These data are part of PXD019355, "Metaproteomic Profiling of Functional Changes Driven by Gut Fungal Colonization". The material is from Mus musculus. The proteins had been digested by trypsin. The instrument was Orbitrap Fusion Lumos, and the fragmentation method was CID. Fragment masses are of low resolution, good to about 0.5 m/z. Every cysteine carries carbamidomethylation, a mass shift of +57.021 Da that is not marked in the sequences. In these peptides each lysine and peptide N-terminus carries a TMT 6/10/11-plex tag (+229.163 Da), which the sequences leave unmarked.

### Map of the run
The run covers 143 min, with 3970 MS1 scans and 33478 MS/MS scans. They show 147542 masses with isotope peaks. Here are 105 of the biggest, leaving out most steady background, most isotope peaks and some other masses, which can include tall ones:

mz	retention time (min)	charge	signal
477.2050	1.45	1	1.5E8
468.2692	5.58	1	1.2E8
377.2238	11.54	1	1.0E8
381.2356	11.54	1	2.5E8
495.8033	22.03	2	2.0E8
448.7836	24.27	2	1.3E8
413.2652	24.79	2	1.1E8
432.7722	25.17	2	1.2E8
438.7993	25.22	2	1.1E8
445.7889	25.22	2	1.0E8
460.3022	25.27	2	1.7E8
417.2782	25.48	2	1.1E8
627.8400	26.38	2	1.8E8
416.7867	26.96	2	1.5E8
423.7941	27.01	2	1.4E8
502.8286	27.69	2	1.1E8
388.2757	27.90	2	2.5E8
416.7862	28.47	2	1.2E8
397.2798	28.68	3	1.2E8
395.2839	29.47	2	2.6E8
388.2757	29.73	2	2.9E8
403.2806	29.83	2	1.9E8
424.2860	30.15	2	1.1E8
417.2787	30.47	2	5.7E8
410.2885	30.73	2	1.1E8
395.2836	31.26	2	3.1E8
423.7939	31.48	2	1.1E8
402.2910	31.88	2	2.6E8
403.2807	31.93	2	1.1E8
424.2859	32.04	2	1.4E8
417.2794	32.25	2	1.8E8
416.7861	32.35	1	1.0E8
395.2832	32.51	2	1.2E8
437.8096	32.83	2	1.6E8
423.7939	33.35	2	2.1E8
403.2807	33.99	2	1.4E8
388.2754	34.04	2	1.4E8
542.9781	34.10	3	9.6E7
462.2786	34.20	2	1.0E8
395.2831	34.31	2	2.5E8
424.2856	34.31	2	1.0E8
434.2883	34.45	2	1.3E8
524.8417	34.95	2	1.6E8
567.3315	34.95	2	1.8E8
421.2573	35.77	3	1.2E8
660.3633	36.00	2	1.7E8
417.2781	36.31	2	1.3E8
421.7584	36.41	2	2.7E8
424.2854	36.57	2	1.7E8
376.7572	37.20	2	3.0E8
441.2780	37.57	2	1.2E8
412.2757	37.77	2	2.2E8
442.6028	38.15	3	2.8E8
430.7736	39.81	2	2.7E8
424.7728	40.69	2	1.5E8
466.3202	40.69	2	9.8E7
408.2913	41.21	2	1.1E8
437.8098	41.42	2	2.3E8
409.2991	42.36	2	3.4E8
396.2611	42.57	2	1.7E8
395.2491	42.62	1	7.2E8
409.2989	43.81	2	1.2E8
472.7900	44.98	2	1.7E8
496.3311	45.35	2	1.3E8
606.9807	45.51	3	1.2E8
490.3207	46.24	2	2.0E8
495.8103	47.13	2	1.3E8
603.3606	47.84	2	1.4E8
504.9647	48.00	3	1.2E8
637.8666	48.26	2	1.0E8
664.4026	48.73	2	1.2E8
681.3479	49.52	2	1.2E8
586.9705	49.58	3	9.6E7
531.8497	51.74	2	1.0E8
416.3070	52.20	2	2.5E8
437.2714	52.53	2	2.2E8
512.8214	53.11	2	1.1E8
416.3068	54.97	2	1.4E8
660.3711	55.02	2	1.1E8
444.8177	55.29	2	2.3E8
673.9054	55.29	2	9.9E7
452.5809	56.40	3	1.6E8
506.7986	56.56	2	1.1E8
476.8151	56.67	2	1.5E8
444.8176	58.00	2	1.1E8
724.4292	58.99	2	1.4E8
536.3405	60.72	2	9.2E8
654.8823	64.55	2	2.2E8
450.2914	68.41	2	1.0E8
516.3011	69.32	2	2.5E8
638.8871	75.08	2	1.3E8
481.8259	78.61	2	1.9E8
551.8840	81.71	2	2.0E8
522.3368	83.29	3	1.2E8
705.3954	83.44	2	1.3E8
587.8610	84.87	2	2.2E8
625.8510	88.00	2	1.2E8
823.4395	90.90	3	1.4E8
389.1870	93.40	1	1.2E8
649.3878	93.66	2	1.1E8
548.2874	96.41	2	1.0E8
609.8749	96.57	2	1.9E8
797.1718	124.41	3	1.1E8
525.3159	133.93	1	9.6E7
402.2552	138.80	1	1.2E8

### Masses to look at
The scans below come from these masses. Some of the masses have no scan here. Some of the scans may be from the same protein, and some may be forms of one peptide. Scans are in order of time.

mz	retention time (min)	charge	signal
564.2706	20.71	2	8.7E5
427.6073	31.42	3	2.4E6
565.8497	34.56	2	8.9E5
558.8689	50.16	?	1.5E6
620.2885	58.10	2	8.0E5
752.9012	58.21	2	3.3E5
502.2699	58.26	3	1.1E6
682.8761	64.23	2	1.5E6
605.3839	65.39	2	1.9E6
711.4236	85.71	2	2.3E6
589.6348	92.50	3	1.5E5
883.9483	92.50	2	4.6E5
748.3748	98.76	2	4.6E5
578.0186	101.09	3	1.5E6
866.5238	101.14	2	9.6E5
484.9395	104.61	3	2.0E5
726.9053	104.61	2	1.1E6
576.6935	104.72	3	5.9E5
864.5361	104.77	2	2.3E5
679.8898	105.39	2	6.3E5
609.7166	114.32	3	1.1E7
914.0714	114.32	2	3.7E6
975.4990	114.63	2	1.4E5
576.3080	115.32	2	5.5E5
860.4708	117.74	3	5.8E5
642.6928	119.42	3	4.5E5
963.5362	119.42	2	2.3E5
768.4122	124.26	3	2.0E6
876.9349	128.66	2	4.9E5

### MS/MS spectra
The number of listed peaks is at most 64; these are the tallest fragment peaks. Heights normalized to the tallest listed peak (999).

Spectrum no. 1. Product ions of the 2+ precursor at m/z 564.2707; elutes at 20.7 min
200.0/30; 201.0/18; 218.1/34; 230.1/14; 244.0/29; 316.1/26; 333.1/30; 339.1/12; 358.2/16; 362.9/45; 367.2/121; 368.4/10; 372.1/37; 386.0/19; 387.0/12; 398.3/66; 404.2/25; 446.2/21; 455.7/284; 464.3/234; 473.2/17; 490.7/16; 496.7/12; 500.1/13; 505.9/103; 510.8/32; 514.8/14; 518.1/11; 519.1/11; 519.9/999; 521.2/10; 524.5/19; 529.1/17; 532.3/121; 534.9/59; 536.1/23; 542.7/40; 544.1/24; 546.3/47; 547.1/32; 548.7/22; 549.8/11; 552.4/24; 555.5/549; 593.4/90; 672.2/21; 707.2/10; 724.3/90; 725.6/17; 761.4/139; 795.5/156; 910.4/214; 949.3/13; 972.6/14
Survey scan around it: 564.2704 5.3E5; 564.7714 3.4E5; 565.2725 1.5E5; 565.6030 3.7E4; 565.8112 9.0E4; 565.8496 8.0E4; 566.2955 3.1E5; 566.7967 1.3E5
Possible sequences:
  HPEMADQA: very strong, 99%
From: Cytochrome P450 2D26 (Cyp2d26, Q8CIM7) (or a close relative)
Fragment ions:
* 200.0 = y2-18
* 218.1 = y2
* 316.1 = y3-17
* 333.1 = y3
* 367.2 = b1
* 398.3 = b5(2+)
* 404.2 = y4
* 446.2 = b2-18
* 455.7 = b6(2+)
* 464.3 = b2
* 519.9 = b7(2+)
* 555.5 = precursor-18(2+)
* 593.4 = b3
* 724.3 = b4
* 761.4 = y7
* 795.5 = b5
* 910.4 = b6

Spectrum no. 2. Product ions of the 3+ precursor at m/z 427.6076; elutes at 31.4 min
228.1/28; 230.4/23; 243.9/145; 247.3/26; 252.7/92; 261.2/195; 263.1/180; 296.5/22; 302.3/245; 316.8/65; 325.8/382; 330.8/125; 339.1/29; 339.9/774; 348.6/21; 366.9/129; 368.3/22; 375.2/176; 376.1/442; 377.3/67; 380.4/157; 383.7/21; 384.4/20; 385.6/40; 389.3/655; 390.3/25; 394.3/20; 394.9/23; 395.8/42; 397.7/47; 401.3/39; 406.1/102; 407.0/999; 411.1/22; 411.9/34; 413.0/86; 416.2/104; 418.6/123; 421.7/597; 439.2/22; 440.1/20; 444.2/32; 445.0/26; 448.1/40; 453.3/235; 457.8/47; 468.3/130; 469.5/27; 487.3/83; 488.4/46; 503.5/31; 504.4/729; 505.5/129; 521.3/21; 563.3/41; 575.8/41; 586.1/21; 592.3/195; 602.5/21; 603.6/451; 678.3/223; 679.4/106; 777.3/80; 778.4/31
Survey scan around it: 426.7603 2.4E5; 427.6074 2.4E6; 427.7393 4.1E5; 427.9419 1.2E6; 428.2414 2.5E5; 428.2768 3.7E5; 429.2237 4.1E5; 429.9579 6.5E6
Possible sequences:
  HTPIVQK: strong, 95%
From: Cytochrome c oxidase subunit 3 (mt-Co3, P00416)
Fragment ions:
* 252.7 = y2(2+)
* 302.3 = y3(2+)
* 330.8 = b4-18(2+)
* 339.9 = b4(2+)
* 376.1 = y1
* 377.3 = y1+i
* 380.4 = b5-18(2+)
* 389.3 = b5(2+)
* 407.0 = y5(2+)
* 421.7 = precursor-18(3+)
* 453.3 = b6(2+)
* 457.8 = y6(2+)
* 468.3 = b2
* 487.3 = y2-17
* 504.4 = y2
* 505.5 = y2+i
* 603.6 = y3
* 678.3 = b4
* 679.4 = b4+i
* 777.3 = b5
* 778.4 = b5+i

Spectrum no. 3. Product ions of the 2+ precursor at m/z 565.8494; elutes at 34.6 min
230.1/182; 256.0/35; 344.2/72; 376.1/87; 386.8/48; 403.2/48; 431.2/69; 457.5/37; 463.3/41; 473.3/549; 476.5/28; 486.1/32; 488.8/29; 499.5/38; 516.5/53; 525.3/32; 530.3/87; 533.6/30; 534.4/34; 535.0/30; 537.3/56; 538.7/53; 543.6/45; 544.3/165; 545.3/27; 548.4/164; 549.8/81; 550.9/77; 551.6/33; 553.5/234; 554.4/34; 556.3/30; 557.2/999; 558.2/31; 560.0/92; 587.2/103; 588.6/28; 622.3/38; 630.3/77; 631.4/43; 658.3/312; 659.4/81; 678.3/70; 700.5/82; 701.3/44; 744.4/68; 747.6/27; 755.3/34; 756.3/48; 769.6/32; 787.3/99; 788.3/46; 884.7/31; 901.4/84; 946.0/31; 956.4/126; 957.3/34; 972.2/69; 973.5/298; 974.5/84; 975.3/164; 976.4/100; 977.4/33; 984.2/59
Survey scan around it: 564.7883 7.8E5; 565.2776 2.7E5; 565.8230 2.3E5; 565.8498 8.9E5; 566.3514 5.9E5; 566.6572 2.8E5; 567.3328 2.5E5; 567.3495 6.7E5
Possible sequences:
  NISGGPK: moderate, 70%
  NGGSIPK: very weak, 25%
More than one sequence is compatible with the scan.
From: Acrosomal protein KIAA1210 (Kiaa1210, E9Q0C6), if the peptide is right
Fragment ions under the best match:
* 344.2 = b1
* 376.1 = y1
* 473.3 = y2
* 530.3 = y3
* 544.3 = b3
* 545.3 = b3+i
* 557.2 = precursor-18(2+)
* 587.2 = y4
* 658.3 = b5
* 659.4 = b5+i
* 755.3 = b6
* 787.3 = y6
* 788.3 = y6+i

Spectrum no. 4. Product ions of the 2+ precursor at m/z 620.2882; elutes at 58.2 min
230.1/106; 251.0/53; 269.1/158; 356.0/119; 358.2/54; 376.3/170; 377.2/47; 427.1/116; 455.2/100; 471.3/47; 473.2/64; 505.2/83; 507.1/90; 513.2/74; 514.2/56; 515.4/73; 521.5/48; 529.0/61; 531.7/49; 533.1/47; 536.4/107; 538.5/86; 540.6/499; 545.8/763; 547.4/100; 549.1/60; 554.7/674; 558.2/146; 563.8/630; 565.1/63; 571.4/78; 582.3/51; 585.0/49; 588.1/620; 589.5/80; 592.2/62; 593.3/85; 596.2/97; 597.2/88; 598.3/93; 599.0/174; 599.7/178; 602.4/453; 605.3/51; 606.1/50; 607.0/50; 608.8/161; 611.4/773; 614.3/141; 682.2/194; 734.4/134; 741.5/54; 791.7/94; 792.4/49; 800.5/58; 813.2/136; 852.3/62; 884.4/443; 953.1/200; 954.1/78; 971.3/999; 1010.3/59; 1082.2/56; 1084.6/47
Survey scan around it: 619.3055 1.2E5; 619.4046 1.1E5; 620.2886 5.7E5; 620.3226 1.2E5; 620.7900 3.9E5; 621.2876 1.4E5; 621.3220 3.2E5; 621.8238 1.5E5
Possible sequences:
  CYEMASHL: strong, 95%
From: Profilin-1 (Pfn1, P62962)
Fragment ions:
* 269.1 = y2
* 356.0 = y3
* 427.1 = y4
* 554.7 = b7(2+)
* 558.2 = y5
* 611.4 = precursor-18(2+)
* 682.2 = b3
* 813.2 = b4
* 884.4 = b5
* 971.3 = b6

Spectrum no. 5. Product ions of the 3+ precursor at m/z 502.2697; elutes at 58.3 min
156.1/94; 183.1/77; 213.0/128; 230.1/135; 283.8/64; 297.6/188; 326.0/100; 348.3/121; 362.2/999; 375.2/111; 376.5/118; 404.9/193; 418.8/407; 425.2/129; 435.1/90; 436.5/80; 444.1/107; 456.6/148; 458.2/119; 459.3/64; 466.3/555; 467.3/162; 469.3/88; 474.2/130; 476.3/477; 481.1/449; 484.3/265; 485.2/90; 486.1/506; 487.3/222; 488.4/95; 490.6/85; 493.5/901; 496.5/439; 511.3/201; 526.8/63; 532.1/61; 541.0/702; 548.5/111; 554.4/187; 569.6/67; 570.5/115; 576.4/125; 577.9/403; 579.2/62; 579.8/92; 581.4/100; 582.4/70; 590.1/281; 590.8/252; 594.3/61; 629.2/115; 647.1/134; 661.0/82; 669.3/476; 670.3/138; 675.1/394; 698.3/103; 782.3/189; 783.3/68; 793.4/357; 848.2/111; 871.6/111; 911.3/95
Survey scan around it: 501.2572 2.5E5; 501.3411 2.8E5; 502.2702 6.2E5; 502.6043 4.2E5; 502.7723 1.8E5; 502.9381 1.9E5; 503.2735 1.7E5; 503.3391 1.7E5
Possible sequences:
  VHQEIDEVIGH: very strong, 99%
From: Cytochrome P450 2D26 (Cyp2d26, Q8CIM7)
Fragment ions:
* 156.1 = y1
* 213.0 = y2
* 297.6 = b3(2+)
* 326.0 = y3
* 362.2 = b4(2+)
* 418.8 = b5(2+)
* 425.2 = y4
* 456.6 = y8(2+)
* 466.3 = b2
* 467.3 = b2+i
* 476.3 = b6(2+)
* 496.5 = precursor-18(3+)
* 541.0 = b7(2+)
* 554.4 = y5
* 581.4 = b8-18(2+)
* 590.8 = b8(2+)
* 594.3 = b3
* 647.1 = b9(2+)
* 669.3 = y6
* 670.3 = y6+i
* 675.1 = b10(2+)
* 782.3 = y7
* 783.3 = y7+i
* 911.3 = y8

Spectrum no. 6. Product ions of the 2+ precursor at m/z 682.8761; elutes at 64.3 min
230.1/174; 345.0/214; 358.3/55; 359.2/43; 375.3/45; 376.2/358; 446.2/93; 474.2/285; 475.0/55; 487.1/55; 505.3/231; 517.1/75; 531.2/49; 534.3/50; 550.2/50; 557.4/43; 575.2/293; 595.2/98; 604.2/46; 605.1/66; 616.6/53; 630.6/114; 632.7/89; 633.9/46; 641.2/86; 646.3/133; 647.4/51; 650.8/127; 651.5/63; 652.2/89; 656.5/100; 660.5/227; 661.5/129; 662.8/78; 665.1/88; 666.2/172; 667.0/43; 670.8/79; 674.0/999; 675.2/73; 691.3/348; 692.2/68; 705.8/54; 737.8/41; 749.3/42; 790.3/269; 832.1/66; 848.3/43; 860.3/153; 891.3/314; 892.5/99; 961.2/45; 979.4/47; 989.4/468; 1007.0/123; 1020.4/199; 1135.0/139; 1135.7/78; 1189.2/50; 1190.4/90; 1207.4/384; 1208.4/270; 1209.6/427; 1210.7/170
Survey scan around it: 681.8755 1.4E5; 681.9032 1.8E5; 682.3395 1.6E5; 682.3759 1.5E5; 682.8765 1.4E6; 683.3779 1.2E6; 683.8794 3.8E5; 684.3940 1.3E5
Possible sequences:
  DETVWEK: very strong, 99%
From: Cytochrome P450 2D26 (Cyp2d26, Q8CIM7) (or a close relative)
Fragment ions:
* 345.0 = b1
* 358.3 = y1-18
* 376.2 = y1
* 446.2 = a2 or y5(2+)
* 474.2 = b2
* 475.0 = b2+i
* 487.1 = y2-18
* 505.3 = y2
* 575.2 = b3
* 646.3 = a4
* 674.0 = precursor-18(2+)
* 691.3 = y3
* 692.2 = y3+i
* 790.3 = y4
* 860.3 = b5
* 891.3 = y5
* 892.5 = y5+i
* 989.4 = b6
* 1020.4 = y6

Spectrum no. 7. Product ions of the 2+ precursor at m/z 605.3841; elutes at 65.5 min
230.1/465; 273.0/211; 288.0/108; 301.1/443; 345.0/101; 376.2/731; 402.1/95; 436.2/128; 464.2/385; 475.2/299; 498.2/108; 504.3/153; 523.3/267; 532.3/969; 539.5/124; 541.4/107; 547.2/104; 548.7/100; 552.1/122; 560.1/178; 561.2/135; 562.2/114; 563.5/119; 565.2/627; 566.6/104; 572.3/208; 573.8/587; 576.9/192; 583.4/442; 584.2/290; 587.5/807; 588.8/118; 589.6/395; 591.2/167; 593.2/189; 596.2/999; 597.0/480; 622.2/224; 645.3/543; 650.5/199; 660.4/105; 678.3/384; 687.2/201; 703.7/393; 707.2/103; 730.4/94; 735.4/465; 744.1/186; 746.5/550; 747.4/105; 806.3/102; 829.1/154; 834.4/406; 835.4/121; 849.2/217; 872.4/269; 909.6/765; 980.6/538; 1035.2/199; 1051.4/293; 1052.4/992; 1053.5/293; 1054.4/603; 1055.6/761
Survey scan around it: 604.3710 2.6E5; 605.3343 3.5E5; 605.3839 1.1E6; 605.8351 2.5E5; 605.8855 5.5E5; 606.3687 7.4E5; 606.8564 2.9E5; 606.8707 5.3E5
Possible sequences:
  AYGTIVK: moderate, 75%
  AYTGIVK: very weak, 10%
The order of two neighbouring residues is in doubt.
From: CBY1-interacting BAR domain-containing protein 1 (Cibar1, Q8BP22), if the peptide is right
Fragment ions under the best match:
* 273.0 = a1
* 301.1 = b1
* 376.2 = y1
* 436.2 = a2
* 464.2 = b2
* 475.2 = y2
* 596.2 = precursor-18(2+)
* 622.2 = b4
* 735.4 = b5
* 746.5 = y5
* 747.4 = y5+i
* 834.4 = b6
* 835.4 = b6+i
* 909.6 = y6

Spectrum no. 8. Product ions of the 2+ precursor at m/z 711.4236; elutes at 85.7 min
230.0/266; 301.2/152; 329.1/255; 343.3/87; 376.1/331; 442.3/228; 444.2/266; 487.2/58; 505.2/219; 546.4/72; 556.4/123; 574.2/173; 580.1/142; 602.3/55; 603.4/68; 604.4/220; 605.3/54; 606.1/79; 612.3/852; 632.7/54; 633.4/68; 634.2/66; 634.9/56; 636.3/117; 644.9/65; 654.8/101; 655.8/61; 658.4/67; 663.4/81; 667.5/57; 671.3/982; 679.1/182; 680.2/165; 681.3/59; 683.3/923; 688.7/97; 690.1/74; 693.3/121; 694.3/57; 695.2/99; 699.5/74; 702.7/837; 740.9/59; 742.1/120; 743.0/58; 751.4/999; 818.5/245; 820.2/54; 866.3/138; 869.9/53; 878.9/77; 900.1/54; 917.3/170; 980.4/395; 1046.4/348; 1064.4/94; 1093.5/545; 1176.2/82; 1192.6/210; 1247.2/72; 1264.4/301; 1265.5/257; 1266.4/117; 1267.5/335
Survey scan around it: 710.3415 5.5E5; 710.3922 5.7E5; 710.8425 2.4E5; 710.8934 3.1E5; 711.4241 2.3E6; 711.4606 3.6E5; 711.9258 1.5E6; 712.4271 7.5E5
Possible sequences:
  VINDFVEK: very strong, 99%
From: Alpha-1-antitrypsin 1-1 (Serpina1a, P07758) (or a close relative)
Fragment ions:
* 301.2 = a1
* 329.1 = b1
* 376.1 = y1
* 442.3 = b2
* 487.2 = y2-18
* 505.2 = y2
* 556.4 = b3
* 604.4 = y3
* 605.3 = y3+i
* 671.3 = b4
* 702.7 = precursor-18(2+)
* 751.4 = y4
* 818.5 = b5
* 866.3 = y5
* 917.3 = b6
* 980.4 = y6
* 1046.4 = b7
* 1093.5 = y7

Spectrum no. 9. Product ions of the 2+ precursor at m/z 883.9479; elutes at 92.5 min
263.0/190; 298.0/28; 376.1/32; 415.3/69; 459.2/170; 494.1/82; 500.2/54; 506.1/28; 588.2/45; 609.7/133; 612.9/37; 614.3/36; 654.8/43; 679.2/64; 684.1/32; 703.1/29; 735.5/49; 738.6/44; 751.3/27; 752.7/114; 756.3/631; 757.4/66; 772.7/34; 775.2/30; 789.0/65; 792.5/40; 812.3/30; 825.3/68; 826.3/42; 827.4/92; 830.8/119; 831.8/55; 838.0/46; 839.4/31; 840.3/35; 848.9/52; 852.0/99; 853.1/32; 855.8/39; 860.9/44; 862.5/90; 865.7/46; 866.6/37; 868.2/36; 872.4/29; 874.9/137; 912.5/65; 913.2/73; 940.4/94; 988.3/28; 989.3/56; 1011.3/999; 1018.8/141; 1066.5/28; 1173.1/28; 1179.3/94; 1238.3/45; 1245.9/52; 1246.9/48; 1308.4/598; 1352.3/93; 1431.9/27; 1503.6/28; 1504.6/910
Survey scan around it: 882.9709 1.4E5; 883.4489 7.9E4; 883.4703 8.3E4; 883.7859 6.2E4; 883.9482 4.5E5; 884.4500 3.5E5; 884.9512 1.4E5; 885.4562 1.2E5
Possible sequences:
  GQPGDQQAPAEPVPF: very strong, 99%
From: Aminopeptidase B (Rnpep, Q8VCT3)
Fragment ions:
* 263.0 = y2
* 415.3 = b2
* 459.2 = y4
* 494.1 = b3-18
* 588.2 = y5
* 684.1 = b5
* 756.3 = y7
* 757.4 = y7+i
* 812.3 = b6
* 827.4 = y8
* 874.9 = precursor-18(2+)
* 940.4 = b7
* 1011.3 = b8
* 1066.5 = y10-17
* 1179.3 = b10
* 1308.4 = b11
* 1352.3 = y13
* 1504.6 = b13

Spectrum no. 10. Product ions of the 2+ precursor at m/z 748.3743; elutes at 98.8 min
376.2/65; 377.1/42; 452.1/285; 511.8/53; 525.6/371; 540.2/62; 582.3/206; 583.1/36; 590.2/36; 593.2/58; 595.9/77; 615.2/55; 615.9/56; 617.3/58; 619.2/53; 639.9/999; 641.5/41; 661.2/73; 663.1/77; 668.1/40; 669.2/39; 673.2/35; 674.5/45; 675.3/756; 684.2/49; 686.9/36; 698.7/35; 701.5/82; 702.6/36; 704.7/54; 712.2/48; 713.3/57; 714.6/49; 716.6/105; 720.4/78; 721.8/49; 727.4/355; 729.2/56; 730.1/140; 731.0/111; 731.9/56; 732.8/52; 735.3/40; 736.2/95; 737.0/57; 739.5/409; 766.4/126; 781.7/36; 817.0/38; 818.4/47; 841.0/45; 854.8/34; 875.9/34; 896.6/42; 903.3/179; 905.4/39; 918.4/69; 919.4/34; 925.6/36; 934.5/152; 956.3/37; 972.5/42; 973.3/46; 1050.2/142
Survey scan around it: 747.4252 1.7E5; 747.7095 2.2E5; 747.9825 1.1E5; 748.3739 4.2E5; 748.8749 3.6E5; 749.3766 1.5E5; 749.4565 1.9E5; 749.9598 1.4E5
Possible sequences:
  FYPEHFLDAQ: very strong, 99%
From: Cytochrome P450 2D26 (Cyp2d26, Q8CIM7)
Fragment ions:
* 452.1 = b5(2+)
* 525.6 = b6(2+)
* 540.2 = b2
* 582.3 = b7(2+)
* 593.2 = y5
* 619.2 = b3-18
* 639.9 = b8(2+)
* 675.3 = b9(2+)
* 712.2 = y6-18
* 730.1 = y6
* 739.5 = precursor-18(2+)
* 766.4 = b4
* 903.3 = b5
* 956.3 = y8
* 1050.2 = b6

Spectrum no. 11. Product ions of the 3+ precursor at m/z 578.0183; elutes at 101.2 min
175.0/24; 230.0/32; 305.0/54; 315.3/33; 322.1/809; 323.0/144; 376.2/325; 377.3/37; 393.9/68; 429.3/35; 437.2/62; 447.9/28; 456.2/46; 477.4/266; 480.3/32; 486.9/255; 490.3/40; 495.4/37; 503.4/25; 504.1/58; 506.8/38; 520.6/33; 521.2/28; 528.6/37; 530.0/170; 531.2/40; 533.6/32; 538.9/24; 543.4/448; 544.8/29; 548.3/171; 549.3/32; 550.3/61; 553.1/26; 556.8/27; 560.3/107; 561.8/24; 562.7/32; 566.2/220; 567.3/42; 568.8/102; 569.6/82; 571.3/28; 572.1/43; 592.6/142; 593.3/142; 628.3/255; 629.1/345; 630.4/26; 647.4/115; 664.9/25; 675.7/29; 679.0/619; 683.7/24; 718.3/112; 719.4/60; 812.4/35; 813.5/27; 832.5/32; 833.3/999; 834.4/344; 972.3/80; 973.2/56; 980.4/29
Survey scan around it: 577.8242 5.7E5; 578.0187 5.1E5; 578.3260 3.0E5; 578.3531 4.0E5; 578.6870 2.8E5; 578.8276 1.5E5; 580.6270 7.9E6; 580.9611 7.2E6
Possible sequences:
  FLPAQADIVATK: very strong, 99%
From: Amino acid transporter heavy chain SLC3A2 (Slc3a2, P10852)
Fragment ions:
* 376.2 = y1
* 477.4 = y2
* 486.9 = b7(2+)
* 490.3 = b2
* 543.4 = b8(2+)
* 548.3 = y3
* 549.3 = y3+i
* 592.6 = b9(2+)
* 628.3 = b10(2+)
* 647.4 = y4
* 972.3 = b7
* 973.2 = b7+i

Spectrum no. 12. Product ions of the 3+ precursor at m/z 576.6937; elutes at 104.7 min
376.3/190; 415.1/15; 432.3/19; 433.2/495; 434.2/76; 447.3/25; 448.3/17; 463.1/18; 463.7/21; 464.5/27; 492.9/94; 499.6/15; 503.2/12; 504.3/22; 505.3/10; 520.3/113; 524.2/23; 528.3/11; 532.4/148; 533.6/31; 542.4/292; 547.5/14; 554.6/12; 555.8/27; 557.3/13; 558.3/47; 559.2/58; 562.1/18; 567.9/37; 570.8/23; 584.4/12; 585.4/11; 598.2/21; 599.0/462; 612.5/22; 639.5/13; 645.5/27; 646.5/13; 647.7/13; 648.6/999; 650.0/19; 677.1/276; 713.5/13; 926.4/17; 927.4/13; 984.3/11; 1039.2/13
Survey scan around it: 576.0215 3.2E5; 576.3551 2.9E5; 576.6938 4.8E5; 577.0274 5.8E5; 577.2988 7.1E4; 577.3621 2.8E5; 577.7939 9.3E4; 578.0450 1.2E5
Possible sequences:
  SITPAEVGVLVGK: very strong, 99%
From: Profilin-1 (Pfn1, P62962)
Fragment ions:
* 376.3 = y1
* 433.2 = y2
* 434.2 = y2+i
* 464.5 = b7(2+)
* 492.9 = b8(2+)
* 532.4 = y3
* 533.6 = y3+i
* 570.8 = precursor-18(3+)
* 599.0 = b10(2+)
* 645.5 = y4
* 646.5 = y4+i
* 648.6 = b11(2+)
* 677.1 = b12(2+)

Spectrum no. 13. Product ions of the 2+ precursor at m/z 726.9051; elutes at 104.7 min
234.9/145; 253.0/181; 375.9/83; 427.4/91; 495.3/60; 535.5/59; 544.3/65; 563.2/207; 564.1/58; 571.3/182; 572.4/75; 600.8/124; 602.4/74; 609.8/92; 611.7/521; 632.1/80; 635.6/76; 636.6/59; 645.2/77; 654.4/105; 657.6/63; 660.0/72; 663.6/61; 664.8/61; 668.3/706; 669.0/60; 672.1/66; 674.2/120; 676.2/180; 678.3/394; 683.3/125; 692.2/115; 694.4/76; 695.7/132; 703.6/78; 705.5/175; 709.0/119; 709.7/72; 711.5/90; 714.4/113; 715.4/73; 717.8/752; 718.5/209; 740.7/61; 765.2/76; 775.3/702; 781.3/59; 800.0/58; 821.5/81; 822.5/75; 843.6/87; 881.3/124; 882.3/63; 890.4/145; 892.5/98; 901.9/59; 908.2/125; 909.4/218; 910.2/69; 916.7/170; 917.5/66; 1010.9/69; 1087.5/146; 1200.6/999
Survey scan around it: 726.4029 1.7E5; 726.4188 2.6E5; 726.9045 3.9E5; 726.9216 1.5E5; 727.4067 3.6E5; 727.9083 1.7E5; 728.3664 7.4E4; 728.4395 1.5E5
Possible sequences:
  FADIVPTNLPH: very strong, 98%
From: Cytochrome P450 2D26 (Cyp2d26, Q8CIM7)
Fragment ions:
* 234.9 = y2-18
* 253.0 = y2
* 563.2 = b3
* 676.2 = b4
* 678.3 = y6
* 717.8 = precursor-18(2+)
* 775.3 = b5
* 890.4 = y8
* 1087.5 = b8
* 1200.6 = b9

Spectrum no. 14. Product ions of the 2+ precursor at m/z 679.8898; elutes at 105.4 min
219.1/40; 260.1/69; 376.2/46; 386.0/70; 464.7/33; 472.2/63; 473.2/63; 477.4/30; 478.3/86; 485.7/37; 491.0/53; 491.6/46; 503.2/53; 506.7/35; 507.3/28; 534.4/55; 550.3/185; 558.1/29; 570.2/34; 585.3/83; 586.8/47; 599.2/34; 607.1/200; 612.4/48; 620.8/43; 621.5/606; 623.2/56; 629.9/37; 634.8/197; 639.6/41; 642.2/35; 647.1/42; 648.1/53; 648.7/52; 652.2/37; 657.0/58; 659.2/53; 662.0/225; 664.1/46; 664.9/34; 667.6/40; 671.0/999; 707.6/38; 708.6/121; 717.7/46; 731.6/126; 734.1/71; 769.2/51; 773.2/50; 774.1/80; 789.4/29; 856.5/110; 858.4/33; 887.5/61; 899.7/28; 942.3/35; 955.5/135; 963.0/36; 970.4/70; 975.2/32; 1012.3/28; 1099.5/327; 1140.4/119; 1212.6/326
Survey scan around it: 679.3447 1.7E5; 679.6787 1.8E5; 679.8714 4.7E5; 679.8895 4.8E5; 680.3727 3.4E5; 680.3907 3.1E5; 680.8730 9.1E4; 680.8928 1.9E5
Possible sequences:
  EILVGDVGQTV: very strong, 99%
From: Cofilin-1 (Cfl1, P18760)
Fragment ions:
* 219.1 = y2
* 472.2 = b2
* 503.2 = y5
* 585.3 = b3
* 671.0 = precursor-18(2+)
* 774.1 = y8
* 856.5 = b6
* 887.5 = y9
* 955.5 = b7
* 1140.4 = b9

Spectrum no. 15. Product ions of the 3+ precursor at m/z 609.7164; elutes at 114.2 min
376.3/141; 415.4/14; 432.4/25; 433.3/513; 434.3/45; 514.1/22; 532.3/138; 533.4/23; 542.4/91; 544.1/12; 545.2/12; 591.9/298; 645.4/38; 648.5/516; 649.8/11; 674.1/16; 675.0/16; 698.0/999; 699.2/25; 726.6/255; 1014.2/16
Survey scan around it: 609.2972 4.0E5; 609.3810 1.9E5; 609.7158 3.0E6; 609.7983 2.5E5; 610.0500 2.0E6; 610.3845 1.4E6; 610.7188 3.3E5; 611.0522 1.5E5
Against scan 12, the neutral mass is about 99.07 Da heavier. Shared peaks include that scan's y1, y2, y3 and y4. Shifted by that mass, divided by the ion's charge: that scan's b7(2+) to 514.1 (b8(2+) here), b10(2+) to 648.5 (b11(2+) here), b11(2+) to 698.0 (b12(2+) here), b12(2+) to 726.6 (b13(2+) here).
Possible sequences:
  VSITPAEVGVLVGK: strong, 90%
From: Profilin-1 (Pfn1, P62962)
Fragment ions:
* 376.3 = y1
* 433.3 = y2
* 434.3 = y2+i
* 514.1 = b8(2+)
* 532.3 = y3
* 591.9 = b10(2+)
* 645.4 = y4
* 648.5 = b11(2+)
* 698.0 = b12(2+)
* 726.6 = b13(2+)

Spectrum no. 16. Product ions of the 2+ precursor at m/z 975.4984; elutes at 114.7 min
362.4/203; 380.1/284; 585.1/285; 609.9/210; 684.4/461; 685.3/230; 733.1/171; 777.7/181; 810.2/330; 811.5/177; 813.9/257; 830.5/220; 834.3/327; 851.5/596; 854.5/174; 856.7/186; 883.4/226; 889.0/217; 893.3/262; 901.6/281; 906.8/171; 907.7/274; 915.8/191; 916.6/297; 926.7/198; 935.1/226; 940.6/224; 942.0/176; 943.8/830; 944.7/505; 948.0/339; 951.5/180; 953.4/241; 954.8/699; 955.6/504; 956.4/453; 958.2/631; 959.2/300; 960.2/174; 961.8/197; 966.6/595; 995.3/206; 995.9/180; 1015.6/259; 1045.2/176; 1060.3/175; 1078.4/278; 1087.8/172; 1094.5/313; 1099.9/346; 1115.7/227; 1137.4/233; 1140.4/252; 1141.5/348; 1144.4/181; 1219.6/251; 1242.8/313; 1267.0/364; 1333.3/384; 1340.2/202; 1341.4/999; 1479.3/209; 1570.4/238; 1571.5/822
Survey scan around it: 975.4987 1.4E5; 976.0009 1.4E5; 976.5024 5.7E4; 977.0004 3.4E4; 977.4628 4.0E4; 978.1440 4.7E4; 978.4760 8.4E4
Relative to scan 14, this peptide measures about 591.22 Da heavier. Shared peaks include scan 14's b6 and b9. Moved by the same mass: scan 14's y2 to 810.2 (y7 here), y5 to 1094.5 (y10 here).
Possible sequences:
  EILVGDVGQTVDDPYT: moderate, 65%
From: Cofilin-1 (Cfl1, P18760), if the peptide is right
Fragment ions:
* 380.1 = y3
* 684.4 = b4
* 685.3 = b4+i
* 810.2 = y7
* 856.7 = b6
* 966.6 = precursor-18(2+)
* 995.3 = y9
* 1094.5 = y10
* 1140.4 = b9

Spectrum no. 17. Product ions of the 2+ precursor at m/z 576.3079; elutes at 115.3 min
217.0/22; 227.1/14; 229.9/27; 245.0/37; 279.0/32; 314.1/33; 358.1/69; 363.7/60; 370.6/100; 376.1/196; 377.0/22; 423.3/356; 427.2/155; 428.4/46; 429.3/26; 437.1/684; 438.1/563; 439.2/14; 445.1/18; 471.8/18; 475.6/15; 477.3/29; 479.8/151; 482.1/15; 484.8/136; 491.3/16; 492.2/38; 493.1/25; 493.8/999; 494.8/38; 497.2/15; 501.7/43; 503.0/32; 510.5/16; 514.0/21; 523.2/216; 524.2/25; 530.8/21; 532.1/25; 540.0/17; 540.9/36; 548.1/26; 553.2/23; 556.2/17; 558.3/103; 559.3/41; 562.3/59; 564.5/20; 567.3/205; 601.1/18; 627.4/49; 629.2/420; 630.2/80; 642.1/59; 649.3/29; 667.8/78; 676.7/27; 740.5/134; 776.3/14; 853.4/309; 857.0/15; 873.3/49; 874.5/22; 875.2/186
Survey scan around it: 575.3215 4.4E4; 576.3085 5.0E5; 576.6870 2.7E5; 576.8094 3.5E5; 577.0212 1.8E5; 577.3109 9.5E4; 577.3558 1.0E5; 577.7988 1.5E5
Possible sequences:
  FDHPFLF: strong, 90%
From: Alpha-1-antitrypsin 1-1 (Serpina1a, P07758) (or a close relative)
Fragment ions:
* 279.0 = y2
* 437.1 = b5(2+)
* 484.8 = b6-18(2+)
* 492.2 = b2
* 493.8 = b6(2+)
* 523.2 = y4
* 524.2 = y4+i
* 567.3 = precursor-18(2+)
* 629.2 = b3
* 630.2 = b3+i
* 873.3 = b5

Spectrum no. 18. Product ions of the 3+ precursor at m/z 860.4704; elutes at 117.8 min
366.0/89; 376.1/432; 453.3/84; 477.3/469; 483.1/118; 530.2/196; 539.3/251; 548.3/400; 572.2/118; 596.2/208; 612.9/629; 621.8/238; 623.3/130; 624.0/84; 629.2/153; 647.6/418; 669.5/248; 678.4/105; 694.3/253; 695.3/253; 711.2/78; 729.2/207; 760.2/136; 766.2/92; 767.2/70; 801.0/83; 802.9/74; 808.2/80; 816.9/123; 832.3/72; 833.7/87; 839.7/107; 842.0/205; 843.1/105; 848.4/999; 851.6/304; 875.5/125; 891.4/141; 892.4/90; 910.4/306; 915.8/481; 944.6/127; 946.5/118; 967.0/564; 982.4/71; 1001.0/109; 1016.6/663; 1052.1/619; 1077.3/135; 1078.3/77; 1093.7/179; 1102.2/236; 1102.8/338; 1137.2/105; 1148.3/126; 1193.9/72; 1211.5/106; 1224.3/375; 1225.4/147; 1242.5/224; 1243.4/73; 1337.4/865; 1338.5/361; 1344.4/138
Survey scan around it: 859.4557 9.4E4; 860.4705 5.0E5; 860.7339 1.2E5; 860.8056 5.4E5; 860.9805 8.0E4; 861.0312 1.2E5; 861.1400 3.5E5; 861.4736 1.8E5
Against scan 11, this peptide measures about 847.36 Da heavier. Recurring here: scan 11's y1, y2, y3 and y4. Shifted by that mass, divided by the ion's charge: scan 11's b2 to 1337.4 (b9 here), b7(2+) to 910.4 (b14(2+) here), b8(2+) to 967.0 (b15(2+) here), b9(2+) to 1016.6 (b16(2+) here), b10(2+) to 1052.1 (b17(2+) here).
Possible sequences:
  YQGQNAWFLPAQADIVATK: very strong, 99%
From: Amino acid transporter heavy chain SLC3A2 (Slc3a2, P10852)
Fragment ions:
* 376.1 = y1
* 477.3 = y2
* 530.2 = y3-18
* 548.3 = y3
* 612.9 = b8(2+) or y10-18(2+)
* 621.8 = y10(2+)
* 629.2 = y4-18
* 647.6 = y4
* 669.5 = b9(2+) or y11-18(2+)
* 678.4 = y11(2+)
* 760.2 = y5
* 808.2 = b12-18(2+)
* 875.5 = y6
* 891.4 = b6
* 892.4 = b6+i
* 910.4 = b14(2+)
* 946.5 = y7
* 967.0 = b15(2+)
* 1016.6 = b16(2+)
* 1052.1 = b17(2+)
* 1077.3 = b7
* 1078.3 = b7+i
* 1102.8 = b18(2+)
* 1224.3 = b8
* 1225.4 = b8+i
* 1242.5 = y10
* 1243.4 = y10+i
* 1337.4 = b9
* 1338.5 = b9+i

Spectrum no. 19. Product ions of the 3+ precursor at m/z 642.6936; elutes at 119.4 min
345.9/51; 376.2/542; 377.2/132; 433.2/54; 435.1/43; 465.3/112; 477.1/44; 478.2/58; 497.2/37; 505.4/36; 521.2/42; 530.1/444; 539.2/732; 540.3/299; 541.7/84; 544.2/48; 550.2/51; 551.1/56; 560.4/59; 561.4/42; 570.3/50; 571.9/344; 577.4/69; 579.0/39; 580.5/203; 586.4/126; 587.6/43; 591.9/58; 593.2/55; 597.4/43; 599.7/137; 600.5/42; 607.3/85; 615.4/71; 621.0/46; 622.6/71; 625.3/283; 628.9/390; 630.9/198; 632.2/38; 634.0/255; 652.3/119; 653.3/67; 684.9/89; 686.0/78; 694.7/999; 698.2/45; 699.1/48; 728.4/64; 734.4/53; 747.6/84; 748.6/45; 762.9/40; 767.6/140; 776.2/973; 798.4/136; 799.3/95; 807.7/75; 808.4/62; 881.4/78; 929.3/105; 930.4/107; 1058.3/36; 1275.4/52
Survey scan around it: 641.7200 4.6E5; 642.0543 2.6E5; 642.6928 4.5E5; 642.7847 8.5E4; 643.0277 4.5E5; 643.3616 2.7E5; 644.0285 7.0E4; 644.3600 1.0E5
Possible sequences:
  IVQDLMETDLYK: very strong, 99%
From: Mitogen-activated protein kinase 3 (Mapk3, Q63844) (or a close relative)
Fragment ions:
* 376.2 = y1
* 377.2 = y1+i
* 465.3 = b6(2+)
* 530.1 = b7(2+)
* 539.2 = y2
* 540.3 = y2+i
* 570.3 = b3
* 580.5 = b8(2+)
* 628.9 = b9-18(2+)
* 652.3 = y3
* 653.3 = y3+i
* 694.7 = b10(2+)
* 776.2 = b11(2+)
* 798.4 = b5

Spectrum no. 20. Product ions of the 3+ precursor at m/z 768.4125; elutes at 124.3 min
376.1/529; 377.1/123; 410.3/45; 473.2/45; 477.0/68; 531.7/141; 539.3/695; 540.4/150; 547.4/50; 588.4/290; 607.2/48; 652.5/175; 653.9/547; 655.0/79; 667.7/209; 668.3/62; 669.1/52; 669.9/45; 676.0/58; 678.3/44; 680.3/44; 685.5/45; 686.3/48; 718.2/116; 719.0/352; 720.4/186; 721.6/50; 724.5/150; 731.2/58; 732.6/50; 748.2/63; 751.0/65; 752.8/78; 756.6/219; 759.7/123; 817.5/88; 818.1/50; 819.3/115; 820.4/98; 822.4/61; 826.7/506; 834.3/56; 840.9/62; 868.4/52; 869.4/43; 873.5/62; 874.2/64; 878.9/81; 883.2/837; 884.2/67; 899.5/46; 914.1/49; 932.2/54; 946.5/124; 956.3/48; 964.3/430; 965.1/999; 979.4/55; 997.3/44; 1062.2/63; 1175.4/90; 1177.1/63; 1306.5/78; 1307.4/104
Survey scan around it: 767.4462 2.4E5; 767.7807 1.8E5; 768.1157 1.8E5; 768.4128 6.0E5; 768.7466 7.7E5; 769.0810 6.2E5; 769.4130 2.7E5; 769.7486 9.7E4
Against scan 19, the neutral mass is about 377.16 Da heavier. Recurring here: scan 19's y1, y2 and y3. Moved by the same mass, divided by the ion's charge: that scan's b5 to 1175.4 (b8 here), b6(2+) to 653.9 (b9(2+) here), b7(2+) to 718.2 (b10(2+) here), b10(2+) to 883.2 (b13(2+) here).
Possible sequences:
  DVYIVQDLMETDLYK: very strong, 99%
From: Mitogen-activated protein kinase 3 (Mapk3, Q63844) (or a close relative)
Fragment ions:
* 376.1 = y1
* 377.1 = y1+i
* 531.7 = b7(2+)
* 539.3 = y2
* 540.4 = y2+i
* 588.4 = b8(2+)
* 607.2 = b3
* 652.5 = y3
* 653.9 = b9(2+)
* 718.2 = b10(2+)
* 720.4 = b4
* 721.6 = b4+i
* 759.7 = b11-18(2+)
* 817.5 = b12-18(2+)
* 819.3 = b5
* 826.7 = b12(2+)
* 868.4 = y5
* 883.2 = b13(2+)
* 964.3 = b14(2+)
* 1175.4 = b8

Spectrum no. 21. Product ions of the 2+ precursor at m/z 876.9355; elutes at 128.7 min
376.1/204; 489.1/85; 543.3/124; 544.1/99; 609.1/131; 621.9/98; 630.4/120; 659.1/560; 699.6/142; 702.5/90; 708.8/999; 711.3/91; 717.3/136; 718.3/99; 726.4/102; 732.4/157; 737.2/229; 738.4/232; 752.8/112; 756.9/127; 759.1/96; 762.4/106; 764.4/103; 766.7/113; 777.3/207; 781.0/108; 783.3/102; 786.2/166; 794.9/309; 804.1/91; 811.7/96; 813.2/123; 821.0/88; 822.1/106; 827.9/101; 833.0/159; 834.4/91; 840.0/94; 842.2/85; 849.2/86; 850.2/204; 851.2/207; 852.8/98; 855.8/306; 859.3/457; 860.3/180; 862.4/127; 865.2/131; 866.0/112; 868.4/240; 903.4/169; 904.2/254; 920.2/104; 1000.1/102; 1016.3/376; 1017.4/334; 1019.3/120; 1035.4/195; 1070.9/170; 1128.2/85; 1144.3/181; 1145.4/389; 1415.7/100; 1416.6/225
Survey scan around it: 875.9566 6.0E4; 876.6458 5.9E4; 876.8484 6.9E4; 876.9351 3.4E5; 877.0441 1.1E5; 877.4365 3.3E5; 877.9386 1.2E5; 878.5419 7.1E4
Possible sequences:
  EALSSWLQDGVDGF: very strong, 99%
From: Amino acid transporter heavy chain SLC3A2 (Slc3a2, P10852)
Fragment ions:
* 543.3 = b3
* 609.1 = y6
* 630.4 = b4
* 717.3 = b5
* 737.2 = y7
* 850.2 = y8
* 903.4 = b6
* 1016.3 = b7
* 1144.3 = b8
* 1415.7 = b11

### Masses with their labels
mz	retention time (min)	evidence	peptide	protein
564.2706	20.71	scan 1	HPEMADQA	Cyp2d26 (or a close relative)
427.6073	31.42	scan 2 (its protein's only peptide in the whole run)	HTPIVQK	mt-Co3 (rests on one peptide)
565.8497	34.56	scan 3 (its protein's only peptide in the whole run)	NISGGPK (uncertain)	Kiaa1210, if the peptide is right (rests on one peptide)
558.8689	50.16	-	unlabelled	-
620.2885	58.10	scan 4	CYEMASHL	Pfn1
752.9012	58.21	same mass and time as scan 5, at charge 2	VHQEIDEVIGH	Cyp2d26
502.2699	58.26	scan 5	VHQEIDEVIGH	Cyp2d26
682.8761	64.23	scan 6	DETVWEK	Cyp2d26 (or a close relative)
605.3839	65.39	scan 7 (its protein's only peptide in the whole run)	AYGTIVK (uncertain)	Cibar1, if the peptide is right (rests on one peptide)
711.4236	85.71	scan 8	VINDFVEK	Serpina1a (or a close relative)
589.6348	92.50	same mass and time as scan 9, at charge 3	GQPGDQQAPAEPVPF	Rnpep
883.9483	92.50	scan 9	GQPGDQQAPAEPVPF	Rnpep
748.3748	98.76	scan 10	FYPEHFLDAQ	Cyp2d26
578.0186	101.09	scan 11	FLPAQADIVATK	Slc3a2
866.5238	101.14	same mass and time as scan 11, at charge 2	FLPAQADIVATK	Slc3a2
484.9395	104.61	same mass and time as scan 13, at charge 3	FADIVPTNLPH	Cyp2d26
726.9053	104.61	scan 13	FADIVPTNLPH	Cyp2d26
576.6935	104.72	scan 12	SITPAEVGVLVGK	Pfn1
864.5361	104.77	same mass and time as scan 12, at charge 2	SITPAEVGVLVGK	Pfn1
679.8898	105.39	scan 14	EILVGDVGQTV	Cfl1
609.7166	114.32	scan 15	VSITPAEVGVLVGK	Pfn1
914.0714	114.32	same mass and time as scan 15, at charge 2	VSITPAEVGVLVGK	Pfn1
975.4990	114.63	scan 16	EILVGDVGQTVDDPYT (uncertain)	Cfl1, if the peptide is right
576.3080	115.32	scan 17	FDHPFLF	Serpina1a (or a close relative)
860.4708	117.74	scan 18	YQGQNAWFLPAQADIVATK	Slc3a2
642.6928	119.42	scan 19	IVQDLMETDLYK	Mapk3 (or a close relative)
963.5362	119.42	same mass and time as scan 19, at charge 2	IVQDLMETDLYK	Mapk3 (or a close relative)
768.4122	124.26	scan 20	DVYIVQDLMETDLYK	Mapk3 (or a close relative)
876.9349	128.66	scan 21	EALSSWLQDGVDGF	Slc3a2

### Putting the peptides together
- Scans 1, 5, 6, 10 and 13: 5 peptides of Cytochrome P450 2D26 (Cyp2d26, Q8CIM7). These scans cover residues 334-344, 347-354, 369-379, 408-414 and 418-427 of its 500 residues. 2 of the peptides could also come from a close relative.
- Scans 4, 12 and 15: 3 peptides of Profilin-1 (Pfn1, P62962). These scans cover residues 41-54 and 128-135 of its 140 residues.
- Scans 8 and 17: 2 peptides of Alpha-1-antitrypsin 1-1 (Serpina1a, P07758). These scans cover residues 174-181 and 385-391 of its 413 residues. Each could also come from a close relative.
- Scans 11, 18 and 21: 3 peptides of Amino acid transporter heavy chain SLC3A2 (Slc3a2, P10852). These scans cover residues 205-223 and 226-239 of its 526 residues.
- Scans 19 and 20: 2 peptides of Mitogen-activated protein kinase 3 (Mapk3, Q63844). These scans cover residues 118-132 of its 380 residues. Each could also come from a close relative.